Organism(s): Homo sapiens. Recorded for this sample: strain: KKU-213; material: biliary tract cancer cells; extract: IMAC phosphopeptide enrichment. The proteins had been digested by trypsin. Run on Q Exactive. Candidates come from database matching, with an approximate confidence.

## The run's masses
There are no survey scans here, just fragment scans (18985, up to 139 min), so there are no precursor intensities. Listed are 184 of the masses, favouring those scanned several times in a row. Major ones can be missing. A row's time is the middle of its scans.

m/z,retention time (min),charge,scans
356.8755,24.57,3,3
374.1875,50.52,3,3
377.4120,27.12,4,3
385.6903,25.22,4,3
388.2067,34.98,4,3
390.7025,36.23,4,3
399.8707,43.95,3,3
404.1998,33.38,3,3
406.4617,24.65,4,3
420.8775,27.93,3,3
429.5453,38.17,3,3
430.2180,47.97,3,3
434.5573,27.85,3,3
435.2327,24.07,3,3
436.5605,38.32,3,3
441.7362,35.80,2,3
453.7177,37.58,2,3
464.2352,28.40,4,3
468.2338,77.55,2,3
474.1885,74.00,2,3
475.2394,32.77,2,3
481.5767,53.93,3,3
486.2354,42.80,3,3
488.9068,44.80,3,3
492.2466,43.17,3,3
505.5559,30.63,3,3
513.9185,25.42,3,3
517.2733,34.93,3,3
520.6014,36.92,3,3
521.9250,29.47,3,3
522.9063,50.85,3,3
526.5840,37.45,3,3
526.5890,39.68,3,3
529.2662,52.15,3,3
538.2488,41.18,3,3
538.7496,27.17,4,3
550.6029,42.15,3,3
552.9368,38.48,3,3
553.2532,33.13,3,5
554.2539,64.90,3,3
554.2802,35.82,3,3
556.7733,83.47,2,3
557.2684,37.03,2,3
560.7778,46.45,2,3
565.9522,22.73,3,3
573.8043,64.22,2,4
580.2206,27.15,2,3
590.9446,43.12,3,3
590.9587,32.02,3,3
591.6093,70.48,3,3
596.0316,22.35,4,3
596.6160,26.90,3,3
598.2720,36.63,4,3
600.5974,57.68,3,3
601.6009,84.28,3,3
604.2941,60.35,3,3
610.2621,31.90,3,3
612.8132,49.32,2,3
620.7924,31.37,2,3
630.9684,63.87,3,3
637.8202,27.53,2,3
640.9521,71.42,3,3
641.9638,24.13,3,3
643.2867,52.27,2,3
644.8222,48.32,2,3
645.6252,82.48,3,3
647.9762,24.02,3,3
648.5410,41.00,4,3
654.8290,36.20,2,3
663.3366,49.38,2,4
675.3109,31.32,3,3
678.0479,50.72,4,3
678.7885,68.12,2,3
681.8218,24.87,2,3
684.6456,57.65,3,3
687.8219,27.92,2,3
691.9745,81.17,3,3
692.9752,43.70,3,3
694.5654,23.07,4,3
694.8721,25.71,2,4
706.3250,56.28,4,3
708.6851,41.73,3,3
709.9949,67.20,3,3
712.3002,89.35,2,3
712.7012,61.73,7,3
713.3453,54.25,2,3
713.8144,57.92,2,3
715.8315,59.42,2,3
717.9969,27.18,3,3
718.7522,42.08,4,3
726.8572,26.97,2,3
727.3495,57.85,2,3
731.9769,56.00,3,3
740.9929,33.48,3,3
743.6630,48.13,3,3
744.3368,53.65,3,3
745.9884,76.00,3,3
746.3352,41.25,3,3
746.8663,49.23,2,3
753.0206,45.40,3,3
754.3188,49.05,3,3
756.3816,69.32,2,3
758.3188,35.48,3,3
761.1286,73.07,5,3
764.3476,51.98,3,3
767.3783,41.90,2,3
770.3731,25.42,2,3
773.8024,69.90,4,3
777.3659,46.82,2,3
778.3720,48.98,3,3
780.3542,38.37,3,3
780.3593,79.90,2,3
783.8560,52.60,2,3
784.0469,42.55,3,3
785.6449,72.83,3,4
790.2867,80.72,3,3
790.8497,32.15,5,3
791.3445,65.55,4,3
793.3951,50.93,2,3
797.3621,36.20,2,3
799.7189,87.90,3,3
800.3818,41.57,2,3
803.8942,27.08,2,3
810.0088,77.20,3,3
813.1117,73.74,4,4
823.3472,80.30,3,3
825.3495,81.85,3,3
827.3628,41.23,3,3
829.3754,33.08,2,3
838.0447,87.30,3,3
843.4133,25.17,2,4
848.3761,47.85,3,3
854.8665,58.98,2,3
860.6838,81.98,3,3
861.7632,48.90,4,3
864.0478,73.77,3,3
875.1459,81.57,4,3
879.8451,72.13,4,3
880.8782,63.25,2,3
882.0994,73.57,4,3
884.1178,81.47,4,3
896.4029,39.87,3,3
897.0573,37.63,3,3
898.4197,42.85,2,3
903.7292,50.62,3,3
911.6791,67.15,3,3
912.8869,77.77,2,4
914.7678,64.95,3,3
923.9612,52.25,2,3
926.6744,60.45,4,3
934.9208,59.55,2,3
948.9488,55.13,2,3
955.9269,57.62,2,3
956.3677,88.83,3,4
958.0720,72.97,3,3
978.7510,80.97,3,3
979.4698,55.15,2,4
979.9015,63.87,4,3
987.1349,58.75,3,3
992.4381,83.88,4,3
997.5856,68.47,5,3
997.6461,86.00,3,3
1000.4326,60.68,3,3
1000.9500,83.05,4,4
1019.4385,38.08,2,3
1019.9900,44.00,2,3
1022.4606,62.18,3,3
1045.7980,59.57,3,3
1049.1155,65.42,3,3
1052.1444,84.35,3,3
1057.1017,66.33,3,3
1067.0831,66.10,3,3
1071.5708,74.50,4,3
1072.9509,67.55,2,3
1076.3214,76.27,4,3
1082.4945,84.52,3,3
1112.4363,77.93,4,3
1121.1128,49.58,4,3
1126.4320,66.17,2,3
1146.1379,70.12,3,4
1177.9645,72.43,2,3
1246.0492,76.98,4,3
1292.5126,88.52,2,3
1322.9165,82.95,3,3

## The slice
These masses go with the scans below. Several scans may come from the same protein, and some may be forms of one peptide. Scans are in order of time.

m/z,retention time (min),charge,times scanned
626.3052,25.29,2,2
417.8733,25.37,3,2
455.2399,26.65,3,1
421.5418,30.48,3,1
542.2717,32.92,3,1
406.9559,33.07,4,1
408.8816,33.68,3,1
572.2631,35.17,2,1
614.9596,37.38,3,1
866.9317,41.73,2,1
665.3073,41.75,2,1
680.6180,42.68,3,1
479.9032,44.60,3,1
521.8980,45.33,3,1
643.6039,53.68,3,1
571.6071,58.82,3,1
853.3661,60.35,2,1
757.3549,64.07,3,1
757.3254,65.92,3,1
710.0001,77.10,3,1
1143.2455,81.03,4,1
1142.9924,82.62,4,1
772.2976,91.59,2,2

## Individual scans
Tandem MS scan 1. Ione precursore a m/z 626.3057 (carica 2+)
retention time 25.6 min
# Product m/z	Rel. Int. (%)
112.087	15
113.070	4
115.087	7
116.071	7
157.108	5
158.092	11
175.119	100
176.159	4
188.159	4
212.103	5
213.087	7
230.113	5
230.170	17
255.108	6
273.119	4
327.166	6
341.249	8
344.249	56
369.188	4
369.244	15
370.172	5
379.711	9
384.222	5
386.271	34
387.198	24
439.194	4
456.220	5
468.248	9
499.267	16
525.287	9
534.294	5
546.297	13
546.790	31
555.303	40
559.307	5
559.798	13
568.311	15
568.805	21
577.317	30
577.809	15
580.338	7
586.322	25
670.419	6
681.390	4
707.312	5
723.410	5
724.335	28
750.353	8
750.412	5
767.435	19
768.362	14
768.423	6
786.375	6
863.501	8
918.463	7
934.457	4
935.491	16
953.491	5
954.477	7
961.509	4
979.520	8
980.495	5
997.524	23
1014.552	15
Labelled peaks: 175.12 y(1) +R | 387.20 y(3) +PD | 386.27 b(1) +(tmt)-R | 157.11 y(1)-H2O | 158.09 y(1)-NH3 | 273.12 y(2)-NH3 | 369.19 y(3)-H2O | 370.17 y(3)-NH3 | 456.22 y(4)-H3PO4 | 768.36 y(7)-H3PO4 | 580.34 b(3)-NH3 | 681.39 b(4)-NH3 | 767.44 b(5)-H3PO4 | 384.22 b(5)-H3PO4++ | 979.52 b(7)-H3PO4 | 577.32 precursor-H3PO4++ | 112.09 immonium R-NH3 | 230.17 whole tag
Match: (tmt)-RPNTS(ph)PDR (99%)

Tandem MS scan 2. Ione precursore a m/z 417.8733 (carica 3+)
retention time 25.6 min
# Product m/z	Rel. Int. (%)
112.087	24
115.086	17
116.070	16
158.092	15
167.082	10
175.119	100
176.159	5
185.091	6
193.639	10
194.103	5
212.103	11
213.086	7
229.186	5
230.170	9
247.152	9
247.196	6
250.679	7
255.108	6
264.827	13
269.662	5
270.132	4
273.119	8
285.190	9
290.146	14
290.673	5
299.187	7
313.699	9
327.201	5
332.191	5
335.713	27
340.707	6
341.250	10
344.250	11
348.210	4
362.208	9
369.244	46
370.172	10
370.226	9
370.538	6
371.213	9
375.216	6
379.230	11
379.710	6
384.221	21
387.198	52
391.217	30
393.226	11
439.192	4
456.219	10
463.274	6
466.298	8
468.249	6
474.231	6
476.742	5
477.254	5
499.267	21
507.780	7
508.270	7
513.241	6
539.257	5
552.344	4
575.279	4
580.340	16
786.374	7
Labelled peaks: 175.12 y(1) +R | 290.15 y(2) +D | 387.20 y(3) +P | 194.10 y(3)++ | 193.64 b(1)++ +(tmt)-R | 299.19 b(3)++ +PN | 158.09 y(1)-NH3 | 273.12 y(2)-NH3 | 370.17 y(3)-NH3 | 456.22 y(4)-H3PO4 | 466.30 b(2)-NH3 | 580.34 b(3)-NH3 | 290.67 b(3)-NH3++ | 340.71 b(4)-H2O++ | 384.22 b(5)-H3PO4++ | 112.09 immonium R-NH3 | 230.17 whole tag
Match: (tmt)-RPNTS(ph)PDR (55%); alternatively (tmt)-RPNT(ph)SPDR (45%)
The site of the modification is ambiguous.

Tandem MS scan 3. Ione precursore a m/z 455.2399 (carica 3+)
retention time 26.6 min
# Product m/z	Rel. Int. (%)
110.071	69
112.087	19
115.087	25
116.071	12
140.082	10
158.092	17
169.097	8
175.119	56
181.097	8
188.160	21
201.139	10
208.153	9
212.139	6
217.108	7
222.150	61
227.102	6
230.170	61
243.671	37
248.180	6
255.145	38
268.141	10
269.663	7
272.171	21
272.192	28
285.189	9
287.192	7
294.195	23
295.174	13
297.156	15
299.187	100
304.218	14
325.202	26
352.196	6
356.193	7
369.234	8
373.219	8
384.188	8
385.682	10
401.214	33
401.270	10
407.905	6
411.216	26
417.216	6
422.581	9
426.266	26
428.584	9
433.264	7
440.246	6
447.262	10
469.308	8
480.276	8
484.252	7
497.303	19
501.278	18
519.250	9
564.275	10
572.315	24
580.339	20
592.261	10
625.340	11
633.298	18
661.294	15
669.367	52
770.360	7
Labelled peaks: 175.12 y(1) +R | 272.17 y(2) +P | 373.22 y(3) +T | 501.28 y(4) +Q | 572.32 y(5) +A | 669.37 y(6) +P | 287.19 b(1) +(tmt)-G | 222.15 b(2)++ +R | 158.09 y(1)-NH3 | 255.15 y(2)-NH3 | 356.19 y(3)-NH3 | 484.25 y(4)-NH3 | 426.27 b(2)-NH3 | 497.30 b(3)-NH3 | 299.19 b(4)-H3PO4++ | 447.26 b(7)-H3PO4++ | 422.58 precursor-H3PO4+++ | 169.10 int(PA) | 297.16 int(PAQ) | 112.09 immonium R-NH3 | 230.17 whole tag
Match: (tmt)-GRAT(ph)PAQTPR (99%)

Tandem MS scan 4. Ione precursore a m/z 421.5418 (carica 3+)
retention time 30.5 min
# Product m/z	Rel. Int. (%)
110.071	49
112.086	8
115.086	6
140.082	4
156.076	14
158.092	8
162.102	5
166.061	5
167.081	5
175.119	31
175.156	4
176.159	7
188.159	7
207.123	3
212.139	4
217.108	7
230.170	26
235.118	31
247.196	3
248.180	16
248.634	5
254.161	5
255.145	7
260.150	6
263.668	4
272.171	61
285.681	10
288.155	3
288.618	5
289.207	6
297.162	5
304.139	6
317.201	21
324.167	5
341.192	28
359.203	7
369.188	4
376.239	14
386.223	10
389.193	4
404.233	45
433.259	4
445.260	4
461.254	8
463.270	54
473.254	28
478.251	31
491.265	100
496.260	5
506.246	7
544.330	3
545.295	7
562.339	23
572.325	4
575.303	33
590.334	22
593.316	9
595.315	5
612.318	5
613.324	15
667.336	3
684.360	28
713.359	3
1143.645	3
Labelled peaks: 175.12 y(1) +R | 272.17 y(2) +P | 288.62 y(4)++ +HS(ph) | 317.20 b(1) +(tmt)-S | 404.23 b(2) +S | 491.27 b(3) +S | 590.33 b(4) +V | 158.09 y(1)-NH3 | 254.16 y(2)-H2O | 255.15 y(2)-NH3 | 341.19 y(3)-H3PO4 | 478.25 y(4)-H3PO4 | 575.30 y(5)-H3PO4 | 288.16 y(5)-H3PO4++ | 386.22 b(2)-H2O | 473.25 b(3)-H2O | 572.33 b(4)-H2O | 289.21 a(1) | 376.24 a(2) | 463.27 a(3) | 562.34 a(4) | 207.12 int(PH-CO) | 235.12 int(PH) | 110.07 immonium H | 112.09 immonium R-NH3 | 230.17 whole tag
Match: (tmt)-SSSVPHS(ph)PR (99%)

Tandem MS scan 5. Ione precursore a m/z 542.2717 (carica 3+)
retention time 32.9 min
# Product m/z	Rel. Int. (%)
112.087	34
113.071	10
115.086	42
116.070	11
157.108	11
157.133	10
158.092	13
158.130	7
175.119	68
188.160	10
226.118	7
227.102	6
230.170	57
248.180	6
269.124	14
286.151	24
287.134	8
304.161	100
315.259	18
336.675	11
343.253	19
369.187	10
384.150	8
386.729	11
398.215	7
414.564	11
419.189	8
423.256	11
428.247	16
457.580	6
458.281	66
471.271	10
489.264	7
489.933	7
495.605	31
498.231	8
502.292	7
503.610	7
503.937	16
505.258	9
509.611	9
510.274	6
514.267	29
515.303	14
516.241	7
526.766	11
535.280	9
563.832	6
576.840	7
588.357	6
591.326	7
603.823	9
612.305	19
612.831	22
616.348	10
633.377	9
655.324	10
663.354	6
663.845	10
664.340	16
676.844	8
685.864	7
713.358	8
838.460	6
Labelled peaks: 175.12 y(1) +R | 304.16 y(2) +E | 419.19 y(3) +D | 336.68 y(5)++ +PR | 343.25 b(1) +(tmt)-I | 458.28 b(2) +D | 515.30 b(3) +G | 616.35 b(4) +T | 386.73 b(5)++ +R | 157.11 y(1)-H2O | 158.09 y(1)-NH3 | 286.15 y(2)-H2O | 287.13 y(2)-NH3 | 535.28 y(9)-H3PO4++ | 428.25 b(6)-H3PO4++ | 315.26 a(1) | 588.36 a(4) | 509.61 precursor-H3PO4+++ | 369.19 int(PRD) | 498.23 int(PRDE) | 112.09 immonium R-NH3 | 230.17 whole tag
Match: (tmt)-IDGTRT(ph)PRDER (99%)

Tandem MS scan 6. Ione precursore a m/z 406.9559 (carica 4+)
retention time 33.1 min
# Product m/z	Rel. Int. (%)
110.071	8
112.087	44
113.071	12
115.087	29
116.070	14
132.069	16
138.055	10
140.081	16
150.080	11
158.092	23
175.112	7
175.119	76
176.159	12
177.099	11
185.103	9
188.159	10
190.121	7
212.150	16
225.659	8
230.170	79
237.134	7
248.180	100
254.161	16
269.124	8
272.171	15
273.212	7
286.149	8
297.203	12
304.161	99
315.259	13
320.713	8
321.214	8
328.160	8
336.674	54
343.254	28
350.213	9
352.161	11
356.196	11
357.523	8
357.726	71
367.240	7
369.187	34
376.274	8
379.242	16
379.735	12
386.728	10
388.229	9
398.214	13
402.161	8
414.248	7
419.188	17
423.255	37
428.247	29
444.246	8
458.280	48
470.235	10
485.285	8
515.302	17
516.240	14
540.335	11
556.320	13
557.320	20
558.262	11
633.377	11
The same neutral mass as scan 5, in a different charge state and at about the same time. Shared peaks include that scan's b(1), b(2), b(3), b(5)++, y(1), y(2), y(3) and y(5)++.
Labelled peaks: 175.12 y(1) +R | 304.16 y(2) +E | 419.19 y(3) +D | 336.67 y(5)++ +PR | 343.25 b(1) +(tmt)-I | 458.28 b(2) +D | 515.30 b(3) +G | 386.73 b(5)++ +TR | 158.09 y(1)-NH3 | 286.15 y(2)-H2O | 402.16 y(3)-NH3 | 558.26 y(4)-NH3 | 328.16 y(5)-NH3++ | 428.25 b(6)-H3PO4++ | 315.26 a(1) | 369.19 int(PRD) | 112.09 immonium R-NH3 | 230.17 whole tag
Match: (tmt)-IDGTRT(ph)PRDER (98%)

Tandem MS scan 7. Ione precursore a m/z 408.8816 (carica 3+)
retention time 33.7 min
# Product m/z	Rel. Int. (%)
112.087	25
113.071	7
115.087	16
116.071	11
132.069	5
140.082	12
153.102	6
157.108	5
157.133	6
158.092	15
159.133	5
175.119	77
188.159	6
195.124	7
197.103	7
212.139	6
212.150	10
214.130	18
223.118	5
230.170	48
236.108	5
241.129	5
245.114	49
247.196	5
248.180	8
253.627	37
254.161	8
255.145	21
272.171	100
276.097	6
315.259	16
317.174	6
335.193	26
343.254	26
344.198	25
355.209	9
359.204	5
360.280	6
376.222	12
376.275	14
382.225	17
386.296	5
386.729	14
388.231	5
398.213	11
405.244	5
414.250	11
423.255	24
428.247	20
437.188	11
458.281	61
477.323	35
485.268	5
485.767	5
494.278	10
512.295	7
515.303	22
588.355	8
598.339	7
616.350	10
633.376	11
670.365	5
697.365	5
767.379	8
Relative to scan 5, this peptide measures about 400.17 Da lighter. Shared peaks include scan 5's b(1), b(2), b(3), b(4), b(5)++ and y(1).
Labelled peaks: 175.12 y(1) +R | 272.17 y(2) +P | 343.25 b(1) +(tmt)-I | 458.28 b(2) +D | 515.30 b(3) +G | 616.35 b(4) +T | 386.73 b(5)++ +R | 157.11 y(1)-H2O | 158.09 y(1)-NH3 | 254.16 y(2)-H2O | 255.15 y(2)-NH3 | 355.21 y(3)-H3PO4 | 335.19 y(6)-H3PO4++ | 598.34 b(4)-H2O | 428.25 b(6)-H3PO4++ | 315.26 a(1) | 588.36 a(4) | 376.22 precursor-H3PO4+++ | 112.09 immonium R-NH3 | 230.17 whole tag
Match: (tmt)-IDGTRT(ph)PR (99%)

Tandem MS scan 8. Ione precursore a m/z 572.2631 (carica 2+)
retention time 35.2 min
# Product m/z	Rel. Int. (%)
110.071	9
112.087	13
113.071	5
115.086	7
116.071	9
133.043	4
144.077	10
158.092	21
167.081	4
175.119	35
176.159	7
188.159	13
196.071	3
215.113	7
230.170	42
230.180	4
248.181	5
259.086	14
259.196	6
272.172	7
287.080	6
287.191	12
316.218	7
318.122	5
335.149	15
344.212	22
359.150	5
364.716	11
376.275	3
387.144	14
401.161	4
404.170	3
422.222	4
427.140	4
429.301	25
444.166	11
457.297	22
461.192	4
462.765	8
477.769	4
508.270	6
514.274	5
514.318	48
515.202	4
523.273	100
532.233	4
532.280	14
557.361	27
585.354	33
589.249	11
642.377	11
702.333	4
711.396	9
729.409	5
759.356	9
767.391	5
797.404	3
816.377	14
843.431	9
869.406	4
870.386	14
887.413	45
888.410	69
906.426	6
Labelled peaks: 175.12 y(1) +R | 335.15 y(2) +C(cam) | 287.19 b(1) +(tmt)-G | 344.21 b(2) +G | 457.30 b(3) +L | 514.32 b(4) +G | 585.35 b(5) +A | 642.38 b(6) +G | 158.09 y(1)-NH3 | 318.12 y(2)-NH3 | 404.17 y(3)-H3PO4 | 461.19 y(4)-H3PO4 | 532.23 y(5)-H3PO4 | 589.25 y(6)-H3PO4 | 702.33 y(7)-H3PO4 | 759.36 y(8)-H3PO4 | 711.40 b(7)-H3PO4 | 259.20 a(1) | 316.22 a(2) | 429.30 a(3) | 557.36 a(5) | 523.27 precursor-H3PO4++ | 112.09 immonium R-NH3 | 133.04 immonium C(cam) | 230.17 whole tag
Match: (tmt)-GGLGAGS(ph)C(cam)R (99%)

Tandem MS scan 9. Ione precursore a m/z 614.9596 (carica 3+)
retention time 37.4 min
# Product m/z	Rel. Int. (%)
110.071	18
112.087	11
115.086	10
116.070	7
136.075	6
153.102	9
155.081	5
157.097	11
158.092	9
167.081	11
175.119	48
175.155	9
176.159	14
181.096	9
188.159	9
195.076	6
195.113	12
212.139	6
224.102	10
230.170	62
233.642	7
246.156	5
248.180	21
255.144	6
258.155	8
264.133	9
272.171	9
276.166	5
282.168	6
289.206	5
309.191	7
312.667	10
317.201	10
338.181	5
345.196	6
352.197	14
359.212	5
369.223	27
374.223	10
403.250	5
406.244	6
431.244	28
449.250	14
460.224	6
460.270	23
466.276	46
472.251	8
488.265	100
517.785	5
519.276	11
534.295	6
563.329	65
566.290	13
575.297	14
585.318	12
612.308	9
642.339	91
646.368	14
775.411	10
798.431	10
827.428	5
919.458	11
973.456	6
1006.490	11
Labelled peaks: 175.12 y(1) +R | 272.17 y(2) +P | 369.22 y(3) +P | 466.28 y(4) +P | 233.64 y(4)++ | 563.33 y(5) +P | 282.17 y(5)++ | 317.20 b(1) +(tmt)-S | 374.22 b(2) +G | 431.24 b(3) +G | 488.27 b(4) +G | 585.32 b(5) +P | 642.34 b(6) +G | 158.09 y(1)-NH3 | 255.14 y(2)-NH3 | 352.20 y(3)-NH3 | 449.25 y(4)-NH3 | 646.37 y(6)-H3PO4 | 775.41 y(7)-H3PO4 | 919.46 y(9)-H3PO4 | 1006.49 y(10)-H3PO4 | 289.21 a(1) | 403.25 a(3) | 460.27 a(4) | 155.08 int(GP) | 195.11 int(PP) | 112.09 immonium R-NH3 | 230.17 whole tag
Match: (tmt)-SGGGPGPSGSET(ph)PPPPR (95%)

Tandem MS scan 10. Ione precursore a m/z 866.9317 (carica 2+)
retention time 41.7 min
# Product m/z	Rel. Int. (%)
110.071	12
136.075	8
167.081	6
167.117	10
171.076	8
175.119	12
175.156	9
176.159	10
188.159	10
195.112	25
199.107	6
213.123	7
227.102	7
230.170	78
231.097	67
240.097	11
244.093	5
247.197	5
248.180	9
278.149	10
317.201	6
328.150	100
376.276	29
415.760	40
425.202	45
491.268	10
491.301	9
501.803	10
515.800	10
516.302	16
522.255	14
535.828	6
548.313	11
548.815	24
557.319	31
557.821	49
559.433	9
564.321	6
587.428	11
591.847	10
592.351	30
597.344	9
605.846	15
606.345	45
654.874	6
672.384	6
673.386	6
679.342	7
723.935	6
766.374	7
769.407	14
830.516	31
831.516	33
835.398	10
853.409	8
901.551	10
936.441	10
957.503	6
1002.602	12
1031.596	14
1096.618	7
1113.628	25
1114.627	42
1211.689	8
Labelled peaks: 231.10 y(2) +PD | 328.15 y(3) +P | 425.20 y(4) +P | 522.26 y(5) +P | 587.43 b(1) +(tmt)-K(tmt) | 830.52 b(3) +QD | 901.55 b(4) +A | 515.80 b(5)++ +E | 1113.63 b(6)-H3PO4 | 557.32 b(6)-H3PO4++ | 605.85 b(7)-H3PO4++ | 559.43 a(1) | 230.17 whole tag | 831.52 b(3) 13C
Match: (tmt)-K(tmt)QDAET(ph)PPPPD (99%)

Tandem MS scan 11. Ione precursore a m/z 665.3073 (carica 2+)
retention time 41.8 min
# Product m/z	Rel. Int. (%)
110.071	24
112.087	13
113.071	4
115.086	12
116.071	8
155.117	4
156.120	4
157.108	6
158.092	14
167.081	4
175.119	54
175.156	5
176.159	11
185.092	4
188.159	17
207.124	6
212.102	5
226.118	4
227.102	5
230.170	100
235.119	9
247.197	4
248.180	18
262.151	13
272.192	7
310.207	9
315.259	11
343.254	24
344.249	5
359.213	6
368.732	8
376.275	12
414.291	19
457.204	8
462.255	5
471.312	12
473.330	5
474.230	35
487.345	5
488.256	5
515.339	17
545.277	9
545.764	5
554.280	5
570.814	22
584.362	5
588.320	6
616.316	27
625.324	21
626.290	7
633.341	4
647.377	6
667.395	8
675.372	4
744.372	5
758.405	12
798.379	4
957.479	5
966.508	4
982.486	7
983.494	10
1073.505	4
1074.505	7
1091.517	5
Labelled peaks: 175.12 y(1) +R | 474.23 y(4) +PSD | 343.25 b(1) +(tmt)-L | 414.29 b(2) +A | 515.34 b(3) +T | 675.37 b(4) +C(cam) | 157.11 y(1)-H2O | 158.09 y(1)-NH3 | 457.20 y(4)-NH3 | 758.41 b(5)-H3PO4 | 315.26 a(1) | 487.35 a(3) | 647.38 a(4) | 616.32 precursor-H3PO4++ | 112.09 immonium R-NH3 | 230.17 whole tag
Match: (tmt)-LATC(cam)T(ph)PSDR (99%)

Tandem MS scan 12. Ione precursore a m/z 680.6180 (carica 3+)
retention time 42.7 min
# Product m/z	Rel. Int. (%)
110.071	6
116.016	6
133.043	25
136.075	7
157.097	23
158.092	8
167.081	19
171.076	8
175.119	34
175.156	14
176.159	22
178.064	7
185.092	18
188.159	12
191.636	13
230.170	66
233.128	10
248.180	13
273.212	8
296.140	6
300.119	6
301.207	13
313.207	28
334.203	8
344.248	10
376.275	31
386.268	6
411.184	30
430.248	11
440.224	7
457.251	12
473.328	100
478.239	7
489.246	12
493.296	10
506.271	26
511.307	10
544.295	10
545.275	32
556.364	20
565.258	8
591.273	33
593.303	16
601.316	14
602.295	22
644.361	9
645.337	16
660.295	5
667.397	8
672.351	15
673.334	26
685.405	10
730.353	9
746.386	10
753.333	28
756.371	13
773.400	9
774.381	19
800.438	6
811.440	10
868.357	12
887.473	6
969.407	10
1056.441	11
Labelled peaks: 175.12 y(1) +R | 506.27 y(4) +PYA | 593.30 y(5) +S | 753.33 y(6) +C(cam) | 868.36 y(7) +D | 969.41 y(8) +T | 1056.44 y(9) +S | 411.18 b(1) +(tmt)-T(ph) | 158.09 y(1)-NH3 | 489.25 y(4)-NH3 | 511.31 b(3)-H3PO4 | 591.27 b(3)-H2O | 133.04 immonium C(cam) | 136.08 immonium Y | 230.17 whole tag
Match: (tmt)-T(ph)PTC(cam)QSSTDC(cam)SPYAR (99%)

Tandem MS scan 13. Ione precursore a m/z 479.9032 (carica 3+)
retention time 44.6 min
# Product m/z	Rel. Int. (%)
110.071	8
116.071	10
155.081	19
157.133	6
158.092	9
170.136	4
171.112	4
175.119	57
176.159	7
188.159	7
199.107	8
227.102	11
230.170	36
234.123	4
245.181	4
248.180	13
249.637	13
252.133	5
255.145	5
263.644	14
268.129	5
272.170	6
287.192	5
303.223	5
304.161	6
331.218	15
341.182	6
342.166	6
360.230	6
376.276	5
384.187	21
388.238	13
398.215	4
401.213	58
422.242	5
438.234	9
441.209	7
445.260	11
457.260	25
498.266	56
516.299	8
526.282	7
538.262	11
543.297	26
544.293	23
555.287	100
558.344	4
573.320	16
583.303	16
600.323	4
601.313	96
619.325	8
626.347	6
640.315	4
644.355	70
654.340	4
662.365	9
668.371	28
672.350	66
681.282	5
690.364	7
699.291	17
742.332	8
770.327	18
Labelled peaks: 175.12 y(1) +R | 304.16 y(2) +E | 401.21 y(3) +P | 498.27 y(4) +P | 249.64 y(4)++ | 555.29 y(5) +G | 668.37 y(6) +L | 331.22 b(1) +(tmt)-T | 388.24 b(2) +G | 699.29 b(5) +S(ph)SG | 770.33 b(6) +A | 158.09 y(1)-NH3 | 384.19 y(3)-NH3 | 538.26 y(5)-NH3 | 457.26 b(3)-H3PO4 | 544.29 b(4)-H3PO4 | 601.31 b(5)-H3PO4 | 681.28 b(5)-H2O | 672.35 b(6)-H3PO4 | 303.22 a(1) | 742.33 a(6) | 155.08 int(GP) | 171.11 int(LG) | 199.11 int(PE-CO) | 227.10 int(PE) | 252.13 int(GPP) | 230.17 whole tag
Match: (tmt)-TGS(ph)SGALGPPER (90%); alternatively (tmt)-TGSS(ph)GALGPPER (5%)
The site of the modification is ambiguous.

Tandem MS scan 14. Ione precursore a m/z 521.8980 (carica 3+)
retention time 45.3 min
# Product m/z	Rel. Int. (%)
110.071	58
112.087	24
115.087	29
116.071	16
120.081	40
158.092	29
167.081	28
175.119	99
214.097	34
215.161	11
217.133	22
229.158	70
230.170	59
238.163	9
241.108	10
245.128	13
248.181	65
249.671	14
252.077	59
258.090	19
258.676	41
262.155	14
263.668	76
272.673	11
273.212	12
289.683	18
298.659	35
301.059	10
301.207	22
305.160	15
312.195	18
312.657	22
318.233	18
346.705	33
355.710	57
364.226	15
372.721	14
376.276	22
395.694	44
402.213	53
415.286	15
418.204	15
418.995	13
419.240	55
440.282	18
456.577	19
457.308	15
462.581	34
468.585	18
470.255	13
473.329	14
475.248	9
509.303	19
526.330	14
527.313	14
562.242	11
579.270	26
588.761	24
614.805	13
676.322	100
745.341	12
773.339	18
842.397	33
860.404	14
Labelled peaks: 175.12 y(1) +R | 419.24 y(3) +PF | 579.27 y(4) +C(cam) | 676.32 y(5) +P | 301.21 b(1) +(tmt)-A | 457.31 b(2) +R | 229.16 b(2)++ | 312.66 b(3)++ +S(ph) | 158.09 y(1)-NH3 | 305.16 y(2)-NH3 | 402.21 y(3)-NH3 | 562.24 y(4)-NH3 | 745.34 y(6)-H3PO4 | 842.40 y(7)-H3PO4 | 440.28 b(2)-NH3 | 526.33 b(3)-H3PO4 | 263.67 b(3)-H3PO4++ | 312.20 b(4)-H3PO4++ | 395.69 b(5)-H3PO4++ | 273.21 a(1) | 217.13 int(PF-CO) | 245.13 int(PF) | 258.09 int(PC(cam)) | 112.09 immonium R-NH3 | 120.08 immonium F | 230.17 whole tag
Match: (tmt)-ARS(ph)PS(ph)PC(cam)PFR (99%)

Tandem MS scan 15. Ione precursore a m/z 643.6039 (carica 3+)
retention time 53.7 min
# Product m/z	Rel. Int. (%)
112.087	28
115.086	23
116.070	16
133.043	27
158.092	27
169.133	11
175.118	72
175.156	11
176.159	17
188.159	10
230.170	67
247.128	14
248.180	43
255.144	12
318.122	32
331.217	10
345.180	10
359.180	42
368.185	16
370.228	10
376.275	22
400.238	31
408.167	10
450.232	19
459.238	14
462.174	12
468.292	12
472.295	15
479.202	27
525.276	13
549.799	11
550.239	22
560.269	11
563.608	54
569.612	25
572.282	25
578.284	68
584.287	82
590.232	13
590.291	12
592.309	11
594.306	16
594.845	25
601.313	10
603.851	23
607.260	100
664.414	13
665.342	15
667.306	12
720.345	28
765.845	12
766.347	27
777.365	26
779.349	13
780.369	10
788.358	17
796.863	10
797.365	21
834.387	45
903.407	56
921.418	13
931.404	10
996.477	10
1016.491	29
Labelled peaks: 175.12 y(1) +R | 479.20 y(4) +GSC(cam) | 550.24 y(5) +A | 607.26 y(6) +G | 720.35 y(7) +L | 777.37 y(8) +G | 834.39 y(9) +G | 331.22 b(1) +(tmt)-T | 158.09 y(1)-NH3 | 318.12 y(2)-NH3 | 462.17 y(4)-NH3 | 590.23 y(6)-NH3 | 903.41 y(10)-H3PO4 | 1016.49 y(11)-H3PO4 | 400.24 b(2)-H3PO4 | 560.27 b(3)-H3PO4 | 112.09 immonium R-NH3 | 133.04 immonium C(cam) | 230.17 whole tag
Match: (tmt)-TS(ph)C(cam)RLS(ph)GGLGAGSC(cam)R via the M+1 peak (95%)

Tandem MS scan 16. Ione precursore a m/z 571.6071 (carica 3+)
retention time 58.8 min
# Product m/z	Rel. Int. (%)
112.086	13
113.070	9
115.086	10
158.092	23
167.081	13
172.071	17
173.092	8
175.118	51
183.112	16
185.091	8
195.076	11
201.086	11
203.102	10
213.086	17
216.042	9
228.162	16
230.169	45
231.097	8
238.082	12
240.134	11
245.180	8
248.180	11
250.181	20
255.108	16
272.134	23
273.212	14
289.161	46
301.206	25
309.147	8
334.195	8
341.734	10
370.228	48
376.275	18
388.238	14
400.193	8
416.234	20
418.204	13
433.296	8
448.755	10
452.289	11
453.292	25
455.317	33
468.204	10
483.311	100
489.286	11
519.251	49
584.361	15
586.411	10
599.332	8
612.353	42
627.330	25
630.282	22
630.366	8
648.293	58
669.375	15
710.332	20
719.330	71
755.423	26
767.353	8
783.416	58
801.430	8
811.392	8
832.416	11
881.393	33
Labelled peaks: 175.12 y(1) +R | 289.16 y(2) +N | 418.20 y(3) +E | 519.25 y(4) +T | 648.29 y(5) +E | 719.33 y(6) +A | 832.42 y(7) +L | 301.21 b(1) +(tmt)-A | 468.20 b(2) +S(ph) | 710.33 b(4) +LE | 767.35 b(5) +G | 881.39 b(6) +N | 158.09 y(1)-NH3 | 272.13 y(2)-NH3 | 400.19 y(3)-H2O | 630.28 y(5)-H2O | 370.23 b(2)-H3PO4 | 483.31 b(3)-H3PO4 | 612.35 b(4)-H3PO4 | 669.38 b(5)-H3PO4 | 783.42 b(6)-H3PO4 | 273.21 a(1) | 172.07 int(GN) | 173.09 int(AE-CO) | 201.09 int(AE) | 203.10 int(ET-CO) | 213.09 int(ET-H2O) | 231.10 int(ET) | 112.09 immonium R-NH3 | 230.17 whole tag
Match: (tmt)-AS(ph)LEGNLAETENR (99%)

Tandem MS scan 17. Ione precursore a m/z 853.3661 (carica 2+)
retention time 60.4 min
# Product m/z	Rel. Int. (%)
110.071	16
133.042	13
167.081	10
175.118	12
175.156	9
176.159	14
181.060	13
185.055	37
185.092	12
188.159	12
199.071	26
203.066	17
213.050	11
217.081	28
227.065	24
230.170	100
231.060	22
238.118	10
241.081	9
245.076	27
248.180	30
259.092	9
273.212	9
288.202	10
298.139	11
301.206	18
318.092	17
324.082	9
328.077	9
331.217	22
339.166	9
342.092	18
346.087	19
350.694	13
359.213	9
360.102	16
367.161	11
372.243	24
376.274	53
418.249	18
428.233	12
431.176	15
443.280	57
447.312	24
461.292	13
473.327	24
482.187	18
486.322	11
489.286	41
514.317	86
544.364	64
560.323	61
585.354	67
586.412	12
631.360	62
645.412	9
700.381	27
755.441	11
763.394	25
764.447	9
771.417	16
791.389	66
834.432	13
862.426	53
Labelled peaks: 331.22 b(1) +(tmt)-T | 418.25 b(2) +S | 489.29 b(3) +A | 560.32 b(4) +A | 631.36 b(5) +A | 791.39 b(6) +C(cam) | 862.43 b(7) +A | 231.06 y(2)-H2O | 318.09 y(3)-H3PO4 | 431.18 y(4)-H3PO4 | 461.29 a(3) | 763.39 a(6) | 834.43 a(7) | 133.04 immonium C(cam) | 230.17 whole tag
Match: (tmt)-TSAAAC(cam)AVTDLS(ph)DD (60%); alternatively (tmt)-TSAAAC(cam)AVT(ph)DLSDD (35%)
The site of the modification is ambiguous.

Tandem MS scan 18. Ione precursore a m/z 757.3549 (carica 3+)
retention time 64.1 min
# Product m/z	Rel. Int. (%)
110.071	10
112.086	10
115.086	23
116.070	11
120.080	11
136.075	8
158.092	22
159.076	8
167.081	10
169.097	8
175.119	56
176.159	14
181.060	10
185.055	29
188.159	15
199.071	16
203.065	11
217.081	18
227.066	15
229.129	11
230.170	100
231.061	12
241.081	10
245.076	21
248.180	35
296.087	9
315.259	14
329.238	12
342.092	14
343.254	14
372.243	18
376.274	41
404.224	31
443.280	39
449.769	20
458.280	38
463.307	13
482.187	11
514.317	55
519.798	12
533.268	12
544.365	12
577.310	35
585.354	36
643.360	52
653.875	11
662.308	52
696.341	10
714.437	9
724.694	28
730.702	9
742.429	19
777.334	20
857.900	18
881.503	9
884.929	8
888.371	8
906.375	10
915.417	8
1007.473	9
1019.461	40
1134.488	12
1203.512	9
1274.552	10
Labelled peaks: 175.12 y(1) +R | 404.22 y(4) +SAA | 533.27 y(5) +E | 662.31 y(6) +E | 777.33 y(7) +D | 906.38 y(8) +E | 1019.46 y(9) +L | 1134.49 y(10) +D | 343.25 b(1) +(tmt)-L | 458.28 b(2) +D | 643.36 b(5) +GAG | 742.43 b(6) +V | 449.77 b(7)++ +R | 158.09 y(1)-NH3 | 229.13 y(2)-NH3 | 888.37 y(8)-H2O | 1203.51 y(11)-H3PO4 | 1274.55 y(12)-H3PO4 | 857.90 y(17)-H3PO4++ | 915.42 y(18)-H3PO4++ | 881.50 b(7)-NH3 | 519.80 b(9)-H3PO4++ | 577.31 b(10)-H3PO4++ | 884.93 b(15)-H3PO4++ | 315.26 a(1) | 714.44 a(6) | 724.69 precursor-H3PO4+++ | 159.08 int(SA) | 199.07 int(ES-H2O) | 217.08 int(ES) | 227.07 int(ED-H2O) | 245.08 int(ED) | 112.09 immonium R-NH3 | 230.17 whole tag
Match: (tmt)-LDGAGVRAS(ph)DLEDEESAAR (99%)

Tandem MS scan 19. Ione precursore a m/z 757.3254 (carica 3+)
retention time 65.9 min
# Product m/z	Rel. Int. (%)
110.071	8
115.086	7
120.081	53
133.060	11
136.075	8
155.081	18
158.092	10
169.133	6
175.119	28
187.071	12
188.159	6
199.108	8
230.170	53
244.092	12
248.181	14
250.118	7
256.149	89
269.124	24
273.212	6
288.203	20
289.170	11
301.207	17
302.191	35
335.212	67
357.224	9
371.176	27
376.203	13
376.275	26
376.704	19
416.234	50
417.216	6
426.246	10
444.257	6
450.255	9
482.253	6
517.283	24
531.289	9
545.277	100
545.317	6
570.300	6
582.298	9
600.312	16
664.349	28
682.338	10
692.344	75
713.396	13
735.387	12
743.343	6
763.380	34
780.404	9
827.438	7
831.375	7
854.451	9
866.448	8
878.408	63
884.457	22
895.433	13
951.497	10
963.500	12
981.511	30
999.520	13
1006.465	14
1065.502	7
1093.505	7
Labelled peaks: 175.12 y(1) +R | 288.20 y(2) +L | 301.21 b(1) +(tmt)-A | 416.23 b(2) +D | 545.28 b(3) +E | 692.34 b(4) +F | 763.38 b(5) +A | 878.41 b(6) +D | 1006.47 b(7) +Q | 158.09 y(1)-NH3 | 357.22 y(3)-H3PO4 | 444.26 y(4)-H3PO4 | 531.29 y(5)-H3PO4 | 999.52 y(10)-H3PO4 | 273.21 a(1) | 517.28 a(3) | 664.35 a(4) | 735.39 a(5) | 155.08 int(PG) | 187.07 int(AD) | 244.09 int(DQ) | 269.12 int(PGN) | 120.08 immonium F | 230.17 whole tag
Match: (tmt)-ADEFADQS(ph)PGNLSSSS(ph)LR (65%); alternatively (tmt)-ADEFADQSPGNLS(ph)SSS(ph)LR (20%); alternatively (tmt)-ADEFADQS(ph)PGNLSSS(ph)SLR (5%)
The site of the modification is ambiguous.

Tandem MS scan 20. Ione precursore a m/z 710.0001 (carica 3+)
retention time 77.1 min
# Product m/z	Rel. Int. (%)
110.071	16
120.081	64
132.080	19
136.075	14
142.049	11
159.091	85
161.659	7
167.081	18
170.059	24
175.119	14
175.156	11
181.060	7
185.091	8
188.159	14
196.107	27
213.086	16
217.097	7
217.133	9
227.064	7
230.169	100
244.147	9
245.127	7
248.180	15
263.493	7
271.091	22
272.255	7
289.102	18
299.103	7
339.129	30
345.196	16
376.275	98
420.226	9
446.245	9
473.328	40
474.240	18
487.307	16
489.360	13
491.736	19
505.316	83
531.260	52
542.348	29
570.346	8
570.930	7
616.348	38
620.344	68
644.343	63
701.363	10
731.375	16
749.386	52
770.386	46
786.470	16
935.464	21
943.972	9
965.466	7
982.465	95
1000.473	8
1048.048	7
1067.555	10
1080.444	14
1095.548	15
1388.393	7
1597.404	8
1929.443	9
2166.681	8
Labelled peaks: 376.28 y(1) +K(tmt) | 505.32 y(2) +E | 620.34 y(3) +D | 749.39 y(4) +E | 935.46 y(5) +W | 345.20 b(1) +(tmt)-D | 474.24 b(2) +E | 531.26 b(3) +G | 644.34 b(4) +I | 701.36 b(5) +G | 1080.44 b(8) +S(ph)PD | 487.31 y(2)-H2O | 731.38 y(4)-H2O | 770.39 b(6)-H3PO4 | 982.47 b(8)-H3PO4 | 1095.55 b(9)-H3PO4 | 446.25 a(2) | 616.35 a(4) | 185.09 int(PD-CO) | 213.09 int(PD) | 159.09 immonium W | 230.17 whole tag
Match: (tmt)-DEGIGS(ph)PDIWEDEK(tmt) (99%)

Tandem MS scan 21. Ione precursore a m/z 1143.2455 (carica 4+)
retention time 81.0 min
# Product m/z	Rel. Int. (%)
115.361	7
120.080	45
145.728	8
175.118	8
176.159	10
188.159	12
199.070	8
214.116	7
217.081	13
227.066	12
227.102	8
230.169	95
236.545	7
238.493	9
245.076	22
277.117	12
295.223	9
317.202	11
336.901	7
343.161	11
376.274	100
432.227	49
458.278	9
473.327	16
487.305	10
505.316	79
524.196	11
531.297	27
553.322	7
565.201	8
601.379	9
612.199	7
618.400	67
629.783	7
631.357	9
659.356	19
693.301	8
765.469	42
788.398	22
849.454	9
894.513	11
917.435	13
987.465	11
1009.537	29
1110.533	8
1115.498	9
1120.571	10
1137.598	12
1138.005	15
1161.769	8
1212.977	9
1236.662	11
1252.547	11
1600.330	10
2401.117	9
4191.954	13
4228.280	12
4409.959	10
Labelled peaks: 376.27 y(1) +K(tmt) | 505.32 y(2) +E | 618.40 y(3) +L | 765.47 y(4) +F | 894.51 y(5) +E | 1009.54 y(6) +D | 1137.60 y(7) +Q | 1236.66 y(8) +V | 317.20 b(1) +(tmt)-S | 432.23 b(2) +D | 531.30 b(3) +V | 659.36 b(4) +Q | 788.40 b(5) +E | 917.44 b(6) +E | 487.31 y(2)-H2O | 601.38 y(3)-NH3 | 1120.57 y(7)-NH3 | 1115.50 b(8)-H3PO4 | 631.36 a(4) | 199.07 int(DT-H2O) | 217.08 int(DT) | 227.07 int(ED-H2O) | 245.08 int(ED) | 277.12 int(FE) | 343.16 int(DVQ) | 120.08 immonium F | 230.17 whole tag
Match: (tmt)-SDVQEES(ph)EGS(ph)DTDDNK(tmt)DSAAFEDNEVQDEFLEK(tmt) via the M+1 peak (25%); alternatively (tmt)-SDVQEES(ph)EGSDTDDNK(tmt)DS(ph)AAFEDNEVQDEFLEK(tmt) via the M+1 peak (20%); alternatively (tmt)-SDVQEES(ph)EGSDT(ph)DDNK(tmt)DSAAFEDNEVQDEFLEK(tmt) via the M+1 peak (15%); alternatively (tmt)-SDVQEESEGS(ph)DTDDNK(tmt)DS(ph)AAFEDNEVQDEFLEK(tmt) via the M+1 peak (10%); alternatively something else (30%)
The site of the modification is ambiguous.

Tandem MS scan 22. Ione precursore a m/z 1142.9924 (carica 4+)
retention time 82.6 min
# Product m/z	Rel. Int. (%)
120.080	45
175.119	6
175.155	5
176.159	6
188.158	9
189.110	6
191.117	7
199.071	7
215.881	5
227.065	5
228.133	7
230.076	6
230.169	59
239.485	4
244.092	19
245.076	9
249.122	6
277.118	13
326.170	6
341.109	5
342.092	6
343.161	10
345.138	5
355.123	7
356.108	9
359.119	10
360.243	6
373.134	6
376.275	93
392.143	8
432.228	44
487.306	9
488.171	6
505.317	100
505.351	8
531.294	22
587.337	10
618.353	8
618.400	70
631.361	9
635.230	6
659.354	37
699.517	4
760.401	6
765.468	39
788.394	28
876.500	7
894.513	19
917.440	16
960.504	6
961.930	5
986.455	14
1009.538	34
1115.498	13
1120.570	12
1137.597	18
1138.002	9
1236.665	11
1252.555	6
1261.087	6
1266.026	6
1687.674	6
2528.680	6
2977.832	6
Labelled peaks: 376.28 y(1) +K(tmt) | 505.32 y(2) +E | 618.40 y(3) +L | 765.47 y(4) +F | 894.51 y(5) +E | 1009.54 y(6) +D | 1137.60 y(7) +Q | 1236.67 y(8) +V | 432.23 b(2) +(tmt)-SD | 531.29 b(3) +V | 659.35 b(4) +Q | 788.39 b(5) +E | 917.44 b(6) +E | 487.31 y(2)-H2O | 876.50 y(5)-H2O | 1120.57 y(7)-NH3 | 986.46 b(7)-H3PO4 | 1115.50 b(8)-H3PO4 | 631.36 a(4) | 760.40 a(5) | 227.07 int(ED-H2O) | 228.13 int(VQ) | 230.08 int(DN) | 244.09 int(NE) | 245.08 int(ED) | 249.12 int(FE-CO) | 277.12 int(FE) | 341.11 int(EDN-H2O) | 343.16 int(DVQ) | 355.12 int(QDE-H2O) | 359.12 int(EDN) | 373.13 int(QDE) | 392.14 int(FED) | 587.34 int(DNK(tmt)) | 120.08 immonium F | 230.17 whole tag
Match: (tmt)-SDVQEES(ph)EGSDTDDNK(tmt)DS(ph)AAFEDNEVQDEFLEK(tmt) (35%); alternatively (tmt)-SDVQEES(ph)EGS(ph)DTDDNK(tmt)DSAAFEDNEVQDEFLEK(tmt) (30%); alternatively (tmt)-SDVQEES(ph)EGSDT(ph)DDNK(tmt)DSAAFEDNEVQDEFLEK(tmt) (20%); alternatively (tmt)-SDVQEESEGS(ph)DTDDNK(tmt)DS(ph)AAFEDNEVQDEFLEK(tmt) (10%)
The site of the modification is ambiguous.

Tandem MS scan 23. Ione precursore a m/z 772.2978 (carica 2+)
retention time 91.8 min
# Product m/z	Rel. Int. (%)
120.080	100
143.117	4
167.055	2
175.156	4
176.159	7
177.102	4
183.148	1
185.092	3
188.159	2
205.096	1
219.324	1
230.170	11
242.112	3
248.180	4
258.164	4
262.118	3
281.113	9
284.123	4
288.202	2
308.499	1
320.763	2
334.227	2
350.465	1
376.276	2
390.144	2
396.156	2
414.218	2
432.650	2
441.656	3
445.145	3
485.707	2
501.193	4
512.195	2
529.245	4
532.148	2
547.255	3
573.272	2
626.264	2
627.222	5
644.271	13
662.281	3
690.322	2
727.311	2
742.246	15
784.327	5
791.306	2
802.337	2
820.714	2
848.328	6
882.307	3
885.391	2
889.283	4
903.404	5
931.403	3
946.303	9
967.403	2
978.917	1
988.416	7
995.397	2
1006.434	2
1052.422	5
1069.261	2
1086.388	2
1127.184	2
Labelled peaks: 281.11 y(2) +FD | 802.34 y(7) | 512.20 b(2) +(tmt)-S(ph)D | 627.22 b(3) +D | 742.25 b(4) +D | 889.28 b(5) +M(ox) | 946.30 b(6) +G | 784.33 y(7)-H2O | 414.22 b(2)-H3PO4 | 529.25 b(3)-H3PO4 | 644.27 b(4)-H3PO4 | 791.31 b(5)-H3PO4 | 848.33 b(6)-H3PO4 | 882.31 b(6)-CH4SO | 995.40 b(7)-H3PO4 | 1052.42 b(8)-H3PO4 | 177.10 int(GF-CO) | 205.10 int(GF) | 262.12 int(GFG) | 120.08 immonium F | 230.17 whole tag
Match: (tmt)-S(ph)DDDM(ox)GFGLFD (99%)

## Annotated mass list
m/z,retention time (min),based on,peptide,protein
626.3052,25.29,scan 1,(tmt)-RPNTS(ph)PDR,ZC3H18
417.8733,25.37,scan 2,(tmt)-RPNTS(ph)PDR (site uncertain),ZC3H18
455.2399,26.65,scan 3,(tmt)-GRAT(ph)PAQTPR,MCM4
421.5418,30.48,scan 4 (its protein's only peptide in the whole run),(tmt)-SSSVPHS(ph)PR,FRMD4B (rests on one peptide)
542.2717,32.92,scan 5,(tmt)-IDGTRT(ph)PRDER,USF2
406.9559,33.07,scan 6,(tmt)-IDGTRT(ph)PRDER,USF2
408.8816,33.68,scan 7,(tmt)-IDGTRT(ph)PR,USF2
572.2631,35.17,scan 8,(tmt)-GGLGAGS(ph)C(cam)R,"KRT17 (or a close relative), a contaminant"
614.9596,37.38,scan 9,(tmt)-SGGGPGPSGSET(ph)PPPPR,ITPKB
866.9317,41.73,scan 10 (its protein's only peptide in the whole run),(tmt)-K(tmt)QDAET(ph)PPPPD,PROSER2 (rests on one peptide)
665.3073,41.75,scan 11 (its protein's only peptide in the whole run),(tmt)-LATC(cam)T(ph)PSDR,ATG13 (rests on one peptide)
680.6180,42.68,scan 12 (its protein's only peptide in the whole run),(tmt)-T(ph)PTC(cam)QSSTDC(cam)SPYAR,KIF20A (rests on one peptide)
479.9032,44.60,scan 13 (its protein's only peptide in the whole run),(tmt)-TGS(ph)SGALGPPER (site uncertain),PPP1R12C (rests on one peptide)
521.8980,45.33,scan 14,(tmt)-ARS(ph)PS(ph)PC(cam)PFR,ITPKB
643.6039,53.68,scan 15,(tmt)-TS(ph)C(cam)RLS(ph)GGLGAGSC(cam)R via the M+1 peak,"KRT17 (or a close relative), a contaminant"
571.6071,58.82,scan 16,(tmt)-AS(ph)LEGNLAETENR,"KRT17 (or a close relative), a contaminant"
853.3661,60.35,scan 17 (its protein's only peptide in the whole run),(tmt)-TSAAAC(cam)AVTDLS(ph)DD (site uncertain),UTP3 (rests on one peptide)
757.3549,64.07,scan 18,(tmt)-LDGAGVRAS(ph)DLEDEESAAR,ZC3H18
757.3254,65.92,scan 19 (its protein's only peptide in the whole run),(tmt)-ADEFADQS(ph)PGNLSSSS(ph)LR (site uncertain),BORA (rests on one peptide)
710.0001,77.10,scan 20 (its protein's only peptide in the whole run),(tmt)-DEGIGS(ph)PDIWEDEK(tmt),TFAP4 (rests on one peptide)
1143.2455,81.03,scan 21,(tmt)-SDVQEES(ph)EGS(ph)DTDDNK(tmt)DSAAFEDNEVQDEFLEK(tmt) via the M+1 peak (only a guess),"BAZ1B, if the peptide is right"
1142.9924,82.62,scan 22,(tmt)-SDVQEES(ph)EGSDTDDNK(tmt)DS(ph)AAFEDNEVQDEFLEK(tmt) (site uncertain),BAZ1B
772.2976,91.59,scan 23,(tmt)-S(ph)DDDM(ox)GFGLFD,RPLP2 (or a close relative)

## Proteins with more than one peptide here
- Scans 1, 2 and 18: 2 peptides of Zinc finger CCCH domain-containing protein 18 (ZC3H18, Q86VM9). These scans cover residues 38-56 and 848-855 of its 953 residues.
- Scans 5, 6 and 7: 2 peptides of Upstream stimulatory factor 2 (USF2, Q15853). These scans cover residues 225-235 of its 346 residues.
- Scans 8, 15 and 16: 3 peptides of Keratin, type I cytoskeletal 17 (KRT17, Q04695), a common contaminant. These scans cover residues 27-41 and 322-334 of its 432 residues.
- Scans 9 and 14: 2 peptides of Inositol-trisphosphate 3-kinase B (ITPKB, P27987). These scans cover residues 22-38 and 172-181 of its 946 residues.